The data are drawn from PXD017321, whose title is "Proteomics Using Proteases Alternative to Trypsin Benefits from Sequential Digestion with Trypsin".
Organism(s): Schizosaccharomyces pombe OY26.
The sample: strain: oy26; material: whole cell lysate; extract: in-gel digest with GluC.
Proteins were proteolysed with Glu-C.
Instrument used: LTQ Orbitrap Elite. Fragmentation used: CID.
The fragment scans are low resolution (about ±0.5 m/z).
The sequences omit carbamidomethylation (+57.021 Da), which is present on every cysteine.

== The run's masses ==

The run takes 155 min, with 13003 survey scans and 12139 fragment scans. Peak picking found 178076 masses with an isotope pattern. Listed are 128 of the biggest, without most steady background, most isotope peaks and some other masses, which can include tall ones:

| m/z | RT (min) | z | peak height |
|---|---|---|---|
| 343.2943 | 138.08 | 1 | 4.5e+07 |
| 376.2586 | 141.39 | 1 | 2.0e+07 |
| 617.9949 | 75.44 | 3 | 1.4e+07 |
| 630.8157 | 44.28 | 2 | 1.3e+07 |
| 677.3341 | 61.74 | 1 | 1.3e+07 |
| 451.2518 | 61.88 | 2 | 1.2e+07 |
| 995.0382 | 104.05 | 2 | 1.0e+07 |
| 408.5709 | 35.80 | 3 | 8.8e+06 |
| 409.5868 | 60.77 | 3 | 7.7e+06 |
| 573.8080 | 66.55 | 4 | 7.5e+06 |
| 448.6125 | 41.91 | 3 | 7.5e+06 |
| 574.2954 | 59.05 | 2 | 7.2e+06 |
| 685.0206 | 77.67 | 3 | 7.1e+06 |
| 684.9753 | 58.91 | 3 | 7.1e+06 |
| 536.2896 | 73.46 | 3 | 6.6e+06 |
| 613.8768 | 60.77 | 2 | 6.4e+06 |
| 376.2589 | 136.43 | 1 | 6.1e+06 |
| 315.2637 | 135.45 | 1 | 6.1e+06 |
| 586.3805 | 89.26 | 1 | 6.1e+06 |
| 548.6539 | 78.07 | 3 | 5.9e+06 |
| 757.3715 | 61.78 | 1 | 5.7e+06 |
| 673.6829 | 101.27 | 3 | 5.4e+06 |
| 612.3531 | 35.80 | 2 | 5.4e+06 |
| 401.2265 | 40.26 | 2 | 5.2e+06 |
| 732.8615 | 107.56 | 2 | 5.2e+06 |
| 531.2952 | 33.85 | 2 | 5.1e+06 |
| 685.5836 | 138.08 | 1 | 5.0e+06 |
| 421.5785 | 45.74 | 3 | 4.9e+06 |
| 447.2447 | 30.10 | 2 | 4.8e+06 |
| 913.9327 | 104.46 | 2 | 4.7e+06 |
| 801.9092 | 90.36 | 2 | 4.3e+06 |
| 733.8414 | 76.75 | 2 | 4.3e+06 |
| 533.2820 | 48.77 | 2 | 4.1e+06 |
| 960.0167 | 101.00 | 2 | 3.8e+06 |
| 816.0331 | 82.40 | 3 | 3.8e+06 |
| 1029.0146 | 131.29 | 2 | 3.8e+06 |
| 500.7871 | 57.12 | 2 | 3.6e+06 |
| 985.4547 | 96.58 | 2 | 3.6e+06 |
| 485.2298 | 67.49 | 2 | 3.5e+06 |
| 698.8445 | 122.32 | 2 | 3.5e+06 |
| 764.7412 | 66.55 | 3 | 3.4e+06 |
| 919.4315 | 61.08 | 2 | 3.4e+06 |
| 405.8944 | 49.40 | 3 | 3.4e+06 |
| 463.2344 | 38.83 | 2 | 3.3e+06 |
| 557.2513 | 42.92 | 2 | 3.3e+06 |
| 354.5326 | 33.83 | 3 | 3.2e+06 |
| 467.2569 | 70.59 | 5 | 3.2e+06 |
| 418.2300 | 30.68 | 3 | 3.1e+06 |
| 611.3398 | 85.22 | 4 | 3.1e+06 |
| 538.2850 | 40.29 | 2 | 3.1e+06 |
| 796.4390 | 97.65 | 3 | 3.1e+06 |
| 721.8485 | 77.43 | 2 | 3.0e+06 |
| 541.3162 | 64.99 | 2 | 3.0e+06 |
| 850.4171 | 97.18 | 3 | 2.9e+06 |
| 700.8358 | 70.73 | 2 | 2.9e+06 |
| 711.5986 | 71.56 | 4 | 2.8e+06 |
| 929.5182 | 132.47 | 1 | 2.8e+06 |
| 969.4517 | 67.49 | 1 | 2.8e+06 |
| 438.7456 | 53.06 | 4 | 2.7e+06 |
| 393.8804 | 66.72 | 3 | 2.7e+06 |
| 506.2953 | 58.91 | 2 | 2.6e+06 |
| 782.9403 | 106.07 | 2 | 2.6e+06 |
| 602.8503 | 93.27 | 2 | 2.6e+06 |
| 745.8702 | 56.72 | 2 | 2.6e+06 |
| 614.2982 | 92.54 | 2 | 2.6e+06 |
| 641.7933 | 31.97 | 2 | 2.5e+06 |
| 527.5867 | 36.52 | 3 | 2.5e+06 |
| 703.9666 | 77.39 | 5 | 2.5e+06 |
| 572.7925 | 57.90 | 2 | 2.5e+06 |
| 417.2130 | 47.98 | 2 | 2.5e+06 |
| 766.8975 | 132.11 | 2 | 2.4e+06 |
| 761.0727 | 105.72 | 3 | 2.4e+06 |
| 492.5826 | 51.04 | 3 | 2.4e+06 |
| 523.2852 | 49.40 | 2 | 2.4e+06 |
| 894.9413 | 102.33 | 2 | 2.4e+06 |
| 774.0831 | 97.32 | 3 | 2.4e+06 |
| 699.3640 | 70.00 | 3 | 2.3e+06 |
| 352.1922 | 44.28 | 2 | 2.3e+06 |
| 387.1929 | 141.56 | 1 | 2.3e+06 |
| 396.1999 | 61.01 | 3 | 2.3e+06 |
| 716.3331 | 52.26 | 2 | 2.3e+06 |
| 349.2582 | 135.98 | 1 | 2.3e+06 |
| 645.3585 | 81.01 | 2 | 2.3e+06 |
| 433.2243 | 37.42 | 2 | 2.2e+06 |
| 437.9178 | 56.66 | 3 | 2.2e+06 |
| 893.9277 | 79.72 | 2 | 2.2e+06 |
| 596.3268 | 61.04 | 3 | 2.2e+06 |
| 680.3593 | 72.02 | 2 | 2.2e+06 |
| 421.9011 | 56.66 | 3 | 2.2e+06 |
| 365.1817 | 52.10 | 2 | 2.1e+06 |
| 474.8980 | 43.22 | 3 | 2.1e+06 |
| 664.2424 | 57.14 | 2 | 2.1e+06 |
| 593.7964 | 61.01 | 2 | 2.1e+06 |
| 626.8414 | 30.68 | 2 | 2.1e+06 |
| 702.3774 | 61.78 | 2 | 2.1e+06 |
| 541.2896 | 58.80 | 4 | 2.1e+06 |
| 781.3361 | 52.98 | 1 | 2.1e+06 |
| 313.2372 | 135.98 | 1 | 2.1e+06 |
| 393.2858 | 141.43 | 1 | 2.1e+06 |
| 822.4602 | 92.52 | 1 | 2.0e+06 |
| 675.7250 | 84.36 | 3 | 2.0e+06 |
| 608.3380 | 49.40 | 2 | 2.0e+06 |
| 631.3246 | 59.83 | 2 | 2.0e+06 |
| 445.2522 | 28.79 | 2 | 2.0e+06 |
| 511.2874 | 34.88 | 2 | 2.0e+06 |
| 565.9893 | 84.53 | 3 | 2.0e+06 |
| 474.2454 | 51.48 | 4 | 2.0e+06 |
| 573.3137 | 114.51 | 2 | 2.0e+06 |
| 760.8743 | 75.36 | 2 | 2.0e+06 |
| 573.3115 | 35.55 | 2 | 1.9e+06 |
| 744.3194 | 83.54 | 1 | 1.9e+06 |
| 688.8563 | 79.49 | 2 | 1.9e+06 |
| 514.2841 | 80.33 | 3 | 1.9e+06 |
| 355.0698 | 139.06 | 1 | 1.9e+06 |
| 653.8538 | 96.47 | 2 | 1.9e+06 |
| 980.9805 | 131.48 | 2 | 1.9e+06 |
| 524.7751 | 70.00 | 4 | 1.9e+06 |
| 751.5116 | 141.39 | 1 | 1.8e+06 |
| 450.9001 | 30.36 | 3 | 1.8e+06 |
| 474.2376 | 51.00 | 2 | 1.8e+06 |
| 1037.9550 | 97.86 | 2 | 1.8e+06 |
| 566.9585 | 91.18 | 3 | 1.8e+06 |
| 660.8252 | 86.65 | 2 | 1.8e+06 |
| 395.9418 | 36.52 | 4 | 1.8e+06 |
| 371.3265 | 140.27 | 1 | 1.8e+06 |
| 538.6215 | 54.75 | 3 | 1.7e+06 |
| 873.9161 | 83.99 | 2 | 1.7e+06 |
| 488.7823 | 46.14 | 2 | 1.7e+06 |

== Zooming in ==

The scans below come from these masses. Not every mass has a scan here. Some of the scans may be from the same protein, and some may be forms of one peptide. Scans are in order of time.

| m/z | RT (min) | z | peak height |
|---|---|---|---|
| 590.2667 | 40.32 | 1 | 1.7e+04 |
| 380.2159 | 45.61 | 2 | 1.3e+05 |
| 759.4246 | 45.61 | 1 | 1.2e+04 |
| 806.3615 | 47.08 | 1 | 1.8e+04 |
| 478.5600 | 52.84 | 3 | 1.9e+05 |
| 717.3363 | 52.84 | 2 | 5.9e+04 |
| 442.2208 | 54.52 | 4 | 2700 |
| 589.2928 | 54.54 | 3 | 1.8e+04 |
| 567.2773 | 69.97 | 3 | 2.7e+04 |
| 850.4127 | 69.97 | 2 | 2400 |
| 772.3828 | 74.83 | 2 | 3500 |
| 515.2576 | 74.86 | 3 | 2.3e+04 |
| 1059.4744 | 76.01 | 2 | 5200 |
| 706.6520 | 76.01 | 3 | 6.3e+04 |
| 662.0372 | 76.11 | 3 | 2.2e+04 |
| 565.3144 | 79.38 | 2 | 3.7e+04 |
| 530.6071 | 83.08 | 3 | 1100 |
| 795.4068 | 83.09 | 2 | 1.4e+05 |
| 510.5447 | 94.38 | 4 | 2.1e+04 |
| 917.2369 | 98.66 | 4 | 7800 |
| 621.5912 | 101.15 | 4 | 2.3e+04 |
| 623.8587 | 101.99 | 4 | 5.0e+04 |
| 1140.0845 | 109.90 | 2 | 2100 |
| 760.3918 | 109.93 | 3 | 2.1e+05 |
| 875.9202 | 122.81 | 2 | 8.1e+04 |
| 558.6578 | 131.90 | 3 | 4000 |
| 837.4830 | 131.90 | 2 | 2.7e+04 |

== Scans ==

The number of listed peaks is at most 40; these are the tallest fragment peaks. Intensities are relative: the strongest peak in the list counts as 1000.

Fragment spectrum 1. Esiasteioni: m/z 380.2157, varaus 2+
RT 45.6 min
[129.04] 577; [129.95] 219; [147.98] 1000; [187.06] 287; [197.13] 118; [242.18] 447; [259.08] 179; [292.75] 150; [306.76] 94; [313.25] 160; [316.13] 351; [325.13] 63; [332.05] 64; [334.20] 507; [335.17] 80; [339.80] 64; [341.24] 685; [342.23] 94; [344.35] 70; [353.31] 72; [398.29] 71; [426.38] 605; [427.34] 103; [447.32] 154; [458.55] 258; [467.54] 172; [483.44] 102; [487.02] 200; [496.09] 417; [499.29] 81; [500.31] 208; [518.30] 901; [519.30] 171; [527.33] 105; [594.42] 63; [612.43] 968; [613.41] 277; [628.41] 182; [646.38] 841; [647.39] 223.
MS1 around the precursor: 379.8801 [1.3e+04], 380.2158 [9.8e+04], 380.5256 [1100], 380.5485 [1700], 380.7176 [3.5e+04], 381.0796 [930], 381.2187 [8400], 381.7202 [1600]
ID: IKALGEE [0.99]
Peak assignments: 147.98 y1; 334.20 y3; 447.32 y4; 518.30 y5; 646.38 y6; 242.18 b2; 313.25 b3; 426.38 b4; 483.44 b5; 612.43 b6; 306.76 b6^2; 500.31 y5-H2O; 628.41 y6-H2O; 594.42 b6-H2O; 398.29 a4; 427.34 b4 isotope; 519.30 y5 isotope; 613.41 b6 isotope; 647.39 y6 isotope

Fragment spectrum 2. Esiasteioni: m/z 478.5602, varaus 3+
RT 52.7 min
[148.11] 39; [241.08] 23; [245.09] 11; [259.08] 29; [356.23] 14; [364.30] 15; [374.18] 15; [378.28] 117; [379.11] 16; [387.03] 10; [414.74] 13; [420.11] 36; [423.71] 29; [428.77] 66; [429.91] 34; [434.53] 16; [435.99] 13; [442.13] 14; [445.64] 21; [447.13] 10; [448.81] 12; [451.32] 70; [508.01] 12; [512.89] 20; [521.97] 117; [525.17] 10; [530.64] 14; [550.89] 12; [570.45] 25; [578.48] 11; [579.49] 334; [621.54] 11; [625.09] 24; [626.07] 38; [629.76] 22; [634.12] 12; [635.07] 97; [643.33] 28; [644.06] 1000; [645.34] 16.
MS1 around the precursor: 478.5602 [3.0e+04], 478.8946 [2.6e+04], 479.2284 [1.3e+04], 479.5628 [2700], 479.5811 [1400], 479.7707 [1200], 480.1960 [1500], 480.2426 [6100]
ID: ANRDKGITWDEE [0.99]
Peak assignments: 148.11 y1; 625.09 y10^2; 378.28 b7^2; 428.77 b8^2; 521.97 b9^2; 579.49 b10^2; 644.06 b11^2; 259.08 y2-H2O; 570.45 b10-H2O^2; 635.07 b11-H2O^2

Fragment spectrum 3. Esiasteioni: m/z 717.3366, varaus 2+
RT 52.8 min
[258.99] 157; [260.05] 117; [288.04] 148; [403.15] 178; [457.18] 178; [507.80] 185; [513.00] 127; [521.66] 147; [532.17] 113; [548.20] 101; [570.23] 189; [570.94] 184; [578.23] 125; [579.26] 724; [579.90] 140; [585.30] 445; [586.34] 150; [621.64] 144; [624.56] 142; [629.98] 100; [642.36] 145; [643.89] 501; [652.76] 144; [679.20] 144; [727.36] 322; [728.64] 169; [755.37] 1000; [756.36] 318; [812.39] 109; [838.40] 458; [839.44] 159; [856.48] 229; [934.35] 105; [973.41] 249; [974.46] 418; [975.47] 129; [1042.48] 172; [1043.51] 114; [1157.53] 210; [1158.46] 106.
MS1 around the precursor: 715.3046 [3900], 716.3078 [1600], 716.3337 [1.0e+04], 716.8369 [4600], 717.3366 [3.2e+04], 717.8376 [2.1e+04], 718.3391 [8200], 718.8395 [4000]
ID: ANRDKGITWDEE [0.99]
Peak assignments: 578.23 y4; 679.20 y5; 457.18 b4; 585.30 b5; 642.36 b6; 755.37 b7; 856.48 b8; 1042.48 b9; 1157.53 b10; 579.26 b10^2; 643.89 b11^2; 258.99 y2-H2O; 838.40 b8-H2O; 586.34 b5 isotope; 756.36 b7 isotope; 1043.51 b9 isotope; 1158.46 b10 isotope

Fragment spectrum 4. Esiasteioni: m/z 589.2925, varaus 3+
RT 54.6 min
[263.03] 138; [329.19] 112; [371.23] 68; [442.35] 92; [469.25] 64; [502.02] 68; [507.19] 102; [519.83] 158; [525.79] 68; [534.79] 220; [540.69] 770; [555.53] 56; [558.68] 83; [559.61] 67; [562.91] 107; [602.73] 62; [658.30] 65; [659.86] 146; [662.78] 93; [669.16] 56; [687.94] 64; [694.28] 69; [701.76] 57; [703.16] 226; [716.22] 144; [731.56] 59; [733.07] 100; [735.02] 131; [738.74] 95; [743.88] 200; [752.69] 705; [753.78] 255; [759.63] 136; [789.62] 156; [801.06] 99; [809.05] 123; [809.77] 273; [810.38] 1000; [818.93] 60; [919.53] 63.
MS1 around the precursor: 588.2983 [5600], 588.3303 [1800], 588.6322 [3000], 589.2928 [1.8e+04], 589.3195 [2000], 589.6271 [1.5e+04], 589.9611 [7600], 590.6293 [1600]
ID: TSLKKMDDERISVDE [0.99]
Peak assignments: 263.03 y2; 669.16 y11^2; 733.07 y12^2; 789.62 y13^2; 919.53 b8; 602.73 b10^2; 703.16 b12^2; 752.69 b13^2; 810.38 b14^2; 540.69 b14^3; 801.06 b14-H2O^2; 743.88 b13-NH3^2 or b13-H2O^2

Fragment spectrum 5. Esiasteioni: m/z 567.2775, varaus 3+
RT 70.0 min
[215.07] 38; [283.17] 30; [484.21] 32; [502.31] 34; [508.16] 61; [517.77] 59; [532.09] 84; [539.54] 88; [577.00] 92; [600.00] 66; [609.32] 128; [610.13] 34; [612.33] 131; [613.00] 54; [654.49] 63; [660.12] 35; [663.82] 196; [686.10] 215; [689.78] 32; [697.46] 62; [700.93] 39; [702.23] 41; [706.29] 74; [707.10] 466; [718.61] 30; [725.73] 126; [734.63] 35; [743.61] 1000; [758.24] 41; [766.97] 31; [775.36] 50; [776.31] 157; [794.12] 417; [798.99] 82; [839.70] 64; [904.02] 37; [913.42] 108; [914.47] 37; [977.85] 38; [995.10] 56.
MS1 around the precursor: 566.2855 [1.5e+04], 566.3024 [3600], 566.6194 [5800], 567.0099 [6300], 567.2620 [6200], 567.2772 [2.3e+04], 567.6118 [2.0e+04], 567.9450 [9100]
ID: ITDFAGQYVKDADKE [0.99]
Peak assignments: 484.21 y8^2; 612.33 y11^2; 686.10 y12^2; 743.61 y13^2; 794.12 y14^2; 215.07 b2; 539.54 y9-H2O^2; 577.00 y10^2 or y5

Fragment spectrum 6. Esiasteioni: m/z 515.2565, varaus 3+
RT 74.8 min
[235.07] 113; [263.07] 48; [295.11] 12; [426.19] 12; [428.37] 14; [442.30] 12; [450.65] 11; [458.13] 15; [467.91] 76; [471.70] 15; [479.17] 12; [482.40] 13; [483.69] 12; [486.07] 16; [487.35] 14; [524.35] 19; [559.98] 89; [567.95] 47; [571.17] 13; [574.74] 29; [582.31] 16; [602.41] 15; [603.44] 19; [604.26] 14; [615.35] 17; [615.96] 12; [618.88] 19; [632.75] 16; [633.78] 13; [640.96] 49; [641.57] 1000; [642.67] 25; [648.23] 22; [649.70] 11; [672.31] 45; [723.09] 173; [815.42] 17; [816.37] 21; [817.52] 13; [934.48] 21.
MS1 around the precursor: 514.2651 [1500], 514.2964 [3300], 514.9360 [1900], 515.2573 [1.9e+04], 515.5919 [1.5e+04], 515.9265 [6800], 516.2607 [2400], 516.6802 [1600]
ID: VYYALPNKHYFE [0.99]
Peak assignments: 934.48 y7; 467.91 y7^2; 559.98 y9^2; 641.57 y10^2; 263.07 b2; 235.07 a2; 723.09 y11^2 or y5

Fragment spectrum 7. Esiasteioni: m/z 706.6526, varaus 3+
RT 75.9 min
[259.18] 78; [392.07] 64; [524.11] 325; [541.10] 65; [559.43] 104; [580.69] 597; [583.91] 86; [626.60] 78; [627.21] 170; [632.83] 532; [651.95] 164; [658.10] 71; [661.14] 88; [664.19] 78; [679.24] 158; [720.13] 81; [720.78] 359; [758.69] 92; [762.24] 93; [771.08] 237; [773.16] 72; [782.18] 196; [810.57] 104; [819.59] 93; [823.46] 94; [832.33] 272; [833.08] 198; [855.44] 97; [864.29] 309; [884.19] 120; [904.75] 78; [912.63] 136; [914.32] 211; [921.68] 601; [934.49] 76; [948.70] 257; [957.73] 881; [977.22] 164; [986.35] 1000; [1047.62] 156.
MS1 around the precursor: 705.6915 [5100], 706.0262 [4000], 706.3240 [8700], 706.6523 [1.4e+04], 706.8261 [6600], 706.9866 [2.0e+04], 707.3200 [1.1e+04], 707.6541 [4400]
Against scan 2, the neutral mass is about 684.28 Da heavier. Shifted by that mass, divided by the ion's charge: scan 2's b7^2 to 720.78 (b13^2 here), b8^2 to 771.08 (b14^2 here), b9^2 to 864.29 (b15^2 here), b10^2 to 921.68 (b16^2 here), b11^2 to 986.35 (b17^2 here).
ID: GFSYTEANRDKGITWDEE [0.99]
Peak assignments: 392.07 y3; 679.24 y5; 782.18 y13^2; 832.33 y14^2; 914.32 y15^2; 957.73 y16^2; 664.19 b12^2; 720.78 b13^2; 771.08 b14^2; 864.29 b15^2; 921.68 b16^2; 986.35 b17^2; 259.18 y2-H2O; 823.46 y14-H2O^2; 912.63 b16-H2O^2; 977.22 b17-H2O^2 or y8

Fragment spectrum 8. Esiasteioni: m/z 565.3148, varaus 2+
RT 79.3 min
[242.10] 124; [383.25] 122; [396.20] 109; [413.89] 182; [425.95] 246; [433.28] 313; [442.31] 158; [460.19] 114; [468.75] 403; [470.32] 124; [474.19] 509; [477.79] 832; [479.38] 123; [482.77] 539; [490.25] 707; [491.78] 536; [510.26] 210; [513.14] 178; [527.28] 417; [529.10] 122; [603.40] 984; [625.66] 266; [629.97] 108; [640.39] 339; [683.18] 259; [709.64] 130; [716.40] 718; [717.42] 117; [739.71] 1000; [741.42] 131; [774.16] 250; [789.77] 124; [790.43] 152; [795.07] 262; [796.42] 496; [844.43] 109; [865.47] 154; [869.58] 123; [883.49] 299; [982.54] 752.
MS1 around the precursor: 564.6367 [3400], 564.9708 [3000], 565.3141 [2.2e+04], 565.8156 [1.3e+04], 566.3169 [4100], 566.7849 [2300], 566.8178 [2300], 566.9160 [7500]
ID: GDLQIIRSVE [0.99]
Peak assignments: 490.25 y4; 603.40 y5; 716.40 y6; 844.43 y7; 479.38 y8^2; 527.28 b5; 640.39 b6; 796.42 b7; 883.49 b8; 442.31 b8^2; 982.54 b9; 491.78 b9^2; 413.89 y7-H2O^2; 470.32 y8-H2O^2; 396.20 b4-H2O; 510.26 b5-NH3; 865.47 b8-H2O; 717.42 y6 isotope

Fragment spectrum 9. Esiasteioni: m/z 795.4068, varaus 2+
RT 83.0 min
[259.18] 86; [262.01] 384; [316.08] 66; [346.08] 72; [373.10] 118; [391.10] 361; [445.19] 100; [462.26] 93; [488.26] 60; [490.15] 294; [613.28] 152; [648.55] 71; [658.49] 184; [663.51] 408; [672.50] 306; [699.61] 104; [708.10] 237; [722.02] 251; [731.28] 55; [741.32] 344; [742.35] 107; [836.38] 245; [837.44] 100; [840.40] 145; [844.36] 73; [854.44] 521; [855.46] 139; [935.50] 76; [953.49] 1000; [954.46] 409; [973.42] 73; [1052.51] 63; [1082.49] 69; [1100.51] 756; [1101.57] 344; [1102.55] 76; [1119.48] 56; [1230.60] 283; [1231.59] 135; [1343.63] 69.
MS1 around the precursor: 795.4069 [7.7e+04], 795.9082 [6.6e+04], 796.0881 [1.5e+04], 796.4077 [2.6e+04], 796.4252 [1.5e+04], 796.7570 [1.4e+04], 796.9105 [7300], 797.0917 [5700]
ID: (ac)-SFNVPKEEEKIVE [0.99]
Peak assignments: 488.26 y4; 1100.51 y9; 731.28 y12^2; 391.10 b3; 490.15 b4; 844.36 b7; 973.42 b8; 1230.60 b10; 1343.63 b11; 672.50 b11^2; 1082.49 y9-H2O; 648.55 y11-H2O^2; 259.18 b2-H2O; 373.10 b3-H2O; 462.26 a4; 722.02 b12^2 or y12-H2O^2; 1101.57 y9 isotope; 1231.59 b10 isotope

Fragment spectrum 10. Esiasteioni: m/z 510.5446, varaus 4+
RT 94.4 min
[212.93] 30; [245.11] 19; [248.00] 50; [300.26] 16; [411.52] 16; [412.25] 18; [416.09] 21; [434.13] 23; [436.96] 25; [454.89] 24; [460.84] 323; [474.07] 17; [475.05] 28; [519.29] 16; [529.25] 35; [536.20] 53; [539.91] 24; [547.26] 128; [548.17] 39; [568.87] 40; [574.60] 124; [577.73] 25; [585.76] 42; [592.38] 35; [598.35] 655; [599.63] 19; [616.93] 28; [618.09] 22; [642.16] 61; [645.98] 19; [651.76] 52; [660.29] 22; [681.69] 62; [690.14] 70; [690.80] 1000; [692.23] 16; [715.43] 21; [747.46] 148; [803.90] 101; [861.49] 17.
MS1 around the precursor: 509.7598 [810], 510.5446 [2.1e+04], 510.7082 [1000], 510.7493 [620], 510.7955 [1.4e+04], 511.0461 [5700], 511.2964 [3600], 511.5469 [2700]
ID: SCADILPLVKKVTKAIGPE [0.99]
Peak assignments: 715.43 y7; 690.80 y13^2; 460.84 y13^3; 747.46 y14^2; 574.60 y16^3; 598.35 y17^3; 248.00 b2; 434.13 b4; 547.26 b5; 660.29 b6; 416.09 b4-H2O; 529.25 b5-H2O; 803.90 y15^2 or b15-H2O^2; 548.17 b5 isotope

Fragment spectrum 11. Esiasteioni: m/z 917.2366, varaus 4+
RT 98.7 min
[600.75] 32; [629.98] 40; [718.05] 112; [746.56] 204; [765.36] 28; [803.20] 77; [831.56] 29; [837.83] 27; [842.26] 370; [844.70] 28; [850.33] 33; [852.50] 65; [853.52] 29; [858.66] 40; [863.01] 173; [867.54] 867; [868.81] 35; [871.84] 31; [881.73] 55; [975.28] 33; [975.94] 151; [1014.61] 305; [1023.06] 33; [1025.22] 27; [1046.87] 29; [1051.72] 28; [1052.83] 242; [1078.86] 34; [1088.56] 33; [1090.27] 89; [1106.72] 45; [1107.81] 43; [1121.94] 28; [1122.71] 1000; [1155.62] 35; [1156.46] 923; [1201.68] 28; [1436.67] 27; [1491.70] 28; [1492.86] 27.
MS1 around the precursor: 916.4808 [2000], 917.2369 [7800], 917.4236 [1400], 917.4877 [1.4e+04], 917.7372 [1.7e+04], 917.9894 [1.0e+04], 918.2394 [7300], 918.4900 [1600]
ID: TVTPINPTNQPYKYVFVVIGPAGSGKTTMAKAVSE [0.90]
Peak assignments: 1122.71 y11; 718.05 y15^2; 1491.70 y16; 746.56 y16^2; 803.20 y17^2; 852.50 y18^2; 1025.22 y21^2; 1106.72 y22^2; 867.54 y25^3; 1014.61 y29^3; 1090.27 y31^3; 1436.67 b13-H2O; 975.94 y20^2 or y28-H2O^3; 1492.86 y16 isotope

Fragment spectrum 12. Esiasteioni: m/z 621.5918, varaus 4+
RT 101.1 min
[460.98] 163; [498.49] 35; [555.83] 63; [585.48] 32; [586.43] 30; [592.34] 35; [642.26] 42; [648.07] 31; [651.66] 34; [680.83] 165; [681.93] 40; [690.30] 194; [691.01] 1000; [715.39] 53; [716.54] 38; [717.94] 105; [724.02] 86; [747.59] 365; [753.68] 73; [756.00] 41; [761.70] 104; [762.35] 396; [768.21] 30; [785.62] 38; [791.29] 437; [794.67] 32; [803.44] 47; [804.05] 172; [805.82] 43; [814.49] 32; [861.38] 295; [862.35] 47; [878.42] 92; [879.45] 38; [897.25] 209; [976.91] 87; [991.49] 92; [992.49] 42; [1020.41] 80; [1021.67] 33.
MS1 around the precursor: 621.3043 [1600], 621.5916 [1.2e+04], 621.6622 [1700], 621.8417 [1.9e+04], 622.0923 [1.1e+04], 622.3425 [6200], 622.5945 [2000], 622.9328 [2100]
Compared with scan 10, the neutral mass is about 444.19 Da heavier. The peaks in common include scan 10's y7 and y13^3. Shifted by that mass: that scan's b4 to 878.42 (b8 here), b5 to 991.49 (b9 here).
ID: LSDESCADILPLVKKVTKAIGPE [0.99]
Peak assignments: 715.39 y7; 814.49 y8; 585.48 y11^2; 642.26 y12^2; 460.98 y13^3; 861.38 y16^2; 976.91 y18^2; 1020.41 y19^2; 680.83 y19^3; 878.42 b8; 991.49 b9; 879.45 b8 isotope; 992.49 b9 isotope

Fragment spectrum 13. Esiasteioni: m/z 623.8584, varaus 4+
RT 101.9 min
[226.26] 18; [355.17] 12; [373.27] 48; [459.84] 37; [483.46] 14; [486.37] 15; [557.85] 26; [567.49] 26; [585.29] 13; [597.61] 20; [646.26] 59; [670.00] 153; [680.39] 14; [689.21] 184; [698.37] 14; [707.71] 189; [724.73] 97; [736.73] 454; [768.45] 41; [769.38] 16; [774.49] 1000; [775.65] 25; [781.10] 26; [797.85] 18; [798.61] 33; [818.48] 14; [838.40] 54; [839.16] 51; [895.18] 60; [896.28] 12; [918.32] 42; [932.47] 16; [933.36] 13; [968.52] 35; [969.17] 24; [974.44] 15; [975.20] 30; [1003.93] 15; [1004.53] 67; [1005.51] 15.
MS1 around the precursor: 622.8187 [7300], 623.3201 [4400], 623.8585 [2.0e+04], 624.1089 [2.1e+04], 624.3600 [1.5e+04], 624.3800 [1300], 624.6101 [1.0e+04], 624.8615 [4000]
ID: TALSLAFLDIAPTSKGHALVIPKE [0.99]
Peak assignments: 689.21 y13^2; 459.84 y13^3; 724.73 y14^2; 781.10 y15^2; 838.40 y16^2; 895.18 y17^2; 968.52 y18^2; 646.26 y18^3; 736.73 y21^3; 774.49 y22^3; 567.49 y5-H2O; 670.00 y19^3 or b20^3; 707.71 y20^3 or b21^3

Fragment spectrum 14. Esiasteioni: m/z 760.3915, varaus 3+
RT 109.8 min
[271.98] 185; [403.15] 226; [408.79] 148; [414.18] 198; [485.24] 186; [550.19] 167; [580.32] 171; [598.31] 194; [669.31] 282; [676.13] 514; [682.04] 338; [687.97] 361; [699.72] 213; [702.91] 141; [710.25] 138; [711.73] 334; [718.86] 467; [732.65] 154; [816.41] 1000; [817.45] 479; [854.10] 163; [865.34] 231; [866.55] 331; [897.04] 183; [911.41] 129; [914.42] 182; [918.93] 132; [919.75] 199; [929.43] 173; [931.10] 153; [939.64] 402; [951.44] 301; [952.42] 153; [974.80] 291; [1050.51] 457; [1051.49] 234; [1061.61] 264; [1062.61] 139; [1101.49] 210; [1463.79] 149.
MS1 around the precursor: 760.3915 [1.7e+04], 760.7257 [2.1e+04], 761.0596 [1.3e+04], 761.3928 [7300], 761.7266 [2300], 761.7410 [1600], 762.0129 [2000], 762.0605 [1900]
ID: (ac)-SCIFCKIVKGDIPCVKLAE [0.99]
Peak assignments: 816.41 y7; 408.79 y7^2; 929.43 y8; 1101.49 y10; 865.34 y15^2; 403.15 b3; 550.19 b4; 710.25 b5; 951.44 b7; 1050.51 b8; 676.13 b11^2; 1463.79 b12; 732.65 b12^2; 974.80 b16^2; 687.97 b17^3; 911.41 y8-H2O; 271.98 b2-H2O; 817.45 y7 isotope; 952.42 b7 isotope; 1051.49 b8 isotope

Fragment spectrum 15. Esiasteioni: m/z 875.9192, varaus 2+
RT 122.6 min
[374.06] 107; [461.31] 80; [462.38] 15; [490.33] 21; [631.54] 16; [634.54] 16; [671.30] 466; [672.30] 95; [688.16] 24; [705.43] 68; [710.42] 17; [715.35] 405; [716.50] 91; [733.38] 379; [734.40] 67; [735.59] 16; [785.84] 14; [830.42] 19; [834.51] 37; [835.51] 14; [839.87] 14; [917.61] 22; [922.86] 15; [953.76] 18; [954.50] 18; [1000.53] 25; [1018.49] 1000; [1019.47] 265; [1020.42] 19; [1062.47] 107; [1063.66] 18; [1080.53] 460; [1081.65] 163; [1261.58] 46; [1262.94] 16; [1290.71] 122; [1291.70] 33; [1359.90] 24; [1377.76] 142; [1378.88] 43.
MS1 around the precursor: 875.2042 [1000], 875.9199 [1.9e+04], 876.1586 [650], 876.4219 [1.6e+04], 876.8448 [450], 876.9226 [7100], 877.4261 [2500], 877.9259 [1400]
ID: YGLGVGWPSYPISPEE [0.90]
Peak assignments: 374.06 y3; 461.31 y4; 671.30 y6; 834.51 y7; 1018.49 y9; 1261.58 y11; 490.33 b5; 733.38 b7; 830.42 b8; 917.61 b9; 1080.53 b10; 1290.71 b12; 1377.76 b13; 1000.53 y9-H2O; 715.35 b7-H2O; 1062.47 b10-H2O; 1359.90 b13-H2O; 705.43 a7; 672.30 y6 isotope; 716.50 b7-H2O isotope; 734.40 b7 isotope; 835.51 y7 isotope; 1019.47 y9 isotope; 1063.66 b10-H2O isotope; 1081.65 b10 isotope; 1291.70 b12 isotope; 1378.88 b13 isotope

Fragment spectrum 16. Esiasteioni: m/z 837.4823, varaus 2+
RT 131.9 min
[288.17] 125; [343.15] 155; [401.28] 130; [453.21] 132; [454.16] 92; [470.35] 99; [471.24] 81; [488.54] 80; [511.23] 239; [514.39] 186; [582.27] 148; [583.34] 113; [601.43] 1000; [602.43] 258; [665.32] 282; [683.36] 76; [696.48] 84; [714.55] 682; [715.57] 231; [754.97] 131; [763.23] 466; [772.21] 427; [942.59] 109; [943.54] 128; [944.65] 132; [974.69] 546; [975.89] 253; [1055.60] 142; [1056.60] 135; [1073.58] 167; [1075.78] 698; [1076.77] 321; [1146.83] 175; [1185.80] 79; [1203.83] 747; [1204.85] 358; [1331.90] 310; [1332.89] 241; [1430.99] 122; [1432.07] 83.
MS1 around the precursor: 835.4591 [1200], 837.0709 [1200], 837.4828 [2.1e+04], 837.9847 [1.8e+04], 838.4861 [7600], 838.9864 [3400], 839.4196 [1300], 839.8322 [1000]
ID: QDVQGATFLLSLLRL [0.99]
Peak assignments: 288.17 y2; 401.28 y3; 514.39 y4; 601.43 y5; 714.55 y6; 974.69 y8; 1075.78 y9; 1146.83 y10; 1203.83 y11; 1331.90 y12; 1430.99 y13; 343.15 b3; 471.24 b4; 1073.58 b10; 772.21 b14^2; 696.48 y6-H2O; 1185.80 y11-H2O; 453.21 b4-H2O; 511.23 b5-NH3; 582.27 b6-NH3; 683.36 b7-NH3; 942.59 b9-H2O; 943.54 b9-NH3; 1055.60 b10-H2O; 715.57 y6 isotope; 1076.77 y9 isotope; 1204.85 y11 isotope; 1332.89 y12 isotope; 1432.07 y13 isotope

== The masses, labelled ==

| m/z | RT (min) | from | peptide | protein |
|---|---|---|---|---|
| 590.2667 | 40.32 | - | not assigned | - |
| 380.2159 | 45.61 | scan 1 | IKALGEE | hnt1 |
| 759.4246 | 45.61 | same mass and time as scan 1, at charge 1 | IKALGEE | hnt1 |
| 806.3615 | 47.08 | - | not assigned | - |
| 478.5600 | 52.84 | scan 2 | ANRDKGITWDEE | cyc1 |
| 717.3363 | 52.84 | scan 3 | ANRDKGITWDEE | cyc1 |
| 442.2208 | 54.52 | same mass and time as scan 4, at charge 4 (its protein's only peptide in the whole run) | TSLKKMDDERISVDE | SPBC887.17 (rests on one peptide) |
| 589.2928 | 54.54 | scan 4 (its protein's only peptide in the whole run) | TSLKKMDDERISVDE | SPBC887.17 (rests on one peptide) |
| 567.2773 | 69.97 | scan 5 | ITDFAGQYVKDADKE | irs1 |
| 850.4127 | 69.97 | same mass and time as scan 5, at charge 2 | ITDFAGQYVKDADKE | irs1 |
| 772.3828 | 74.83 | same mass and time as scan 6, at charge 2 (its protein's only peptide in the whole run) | VYYALPNKHYFE | SPCC1223.09 (rests on one peptide) |
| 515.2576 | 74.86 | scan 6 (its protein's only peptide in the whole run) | VYYALPNKHYFE | SPCC1223.09 (rests on one peptide) |
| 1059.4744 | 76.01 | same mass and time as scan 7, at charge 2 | GFSYTEANRDKGITWDEE | cyc1 |
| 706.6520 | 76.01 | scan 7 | GFSYTEANRDKGITWDEE | cyc1 |
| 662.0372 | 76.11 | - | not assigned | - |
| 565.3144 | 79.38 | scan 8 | GDLQIIRSVE | irs1 |
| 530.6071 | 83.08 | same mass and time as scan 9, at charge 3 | (ac)-SFNVPKEEEKIVE | irs1 |
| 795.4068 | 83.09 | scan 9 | (ac)-SFNVPKEEEKIVE | irs1 |
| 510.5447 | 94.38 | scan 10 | SCADILPLVKKVTKAIGPE | hnt1 |
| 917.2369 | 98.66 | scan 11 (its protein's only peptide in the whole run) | TVTPINPTNQPYKYVFVVIGPAGSGKTTMAKAVSE | SPAC4G9.12 (rests on one peptide) |
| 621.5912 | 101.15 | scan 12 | LSDESCADILPLVKKVTKAIGPE | hnt1 |
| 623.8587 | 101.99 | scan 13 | TALSLAFLDIAPTSKGHALVIPKE | hnt1 |
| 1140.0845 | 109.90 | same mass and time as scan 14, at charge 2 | (ac)-SCIFCKIVKGDIPCVKLAE | hnt1 |
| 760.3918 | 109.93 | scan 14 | (ac)-SCIFCKIVKGDIPCVKLAE | hnt1 |
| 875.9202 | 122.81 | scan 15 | YGLGVGWPSYPISPEE | hnt1 |
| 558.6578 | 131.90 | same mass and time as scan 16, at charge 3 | QDVQGATFLLSLLRL | irs1 |
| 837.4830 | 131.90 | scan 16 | QDVQGATFLLSLLRL | irs1 |

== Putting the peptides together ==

- Scans 1, 10, 12, 13, 14 and 15: 6 peptides of Adenosine 5'-monophosphoramidase hnt1 (hnt1, O94586). These scans cover residues 2-44, 52-74 and 105-127 of its 133 residues.
- Scans 2, 3 and 7: 2 peptides of Cytochrome c (cyc1, P00046). These scans cover residues 50-67 of its 109 residues.
- Scans 5, 8, 9 and 16: 4 peptides of Isoleucine--tRNA ligase, cytoplasmic (irs1, O13651). These scans cover residues 2-14, 358-372, 938-947 and 1050-1064 of its 1064 residues.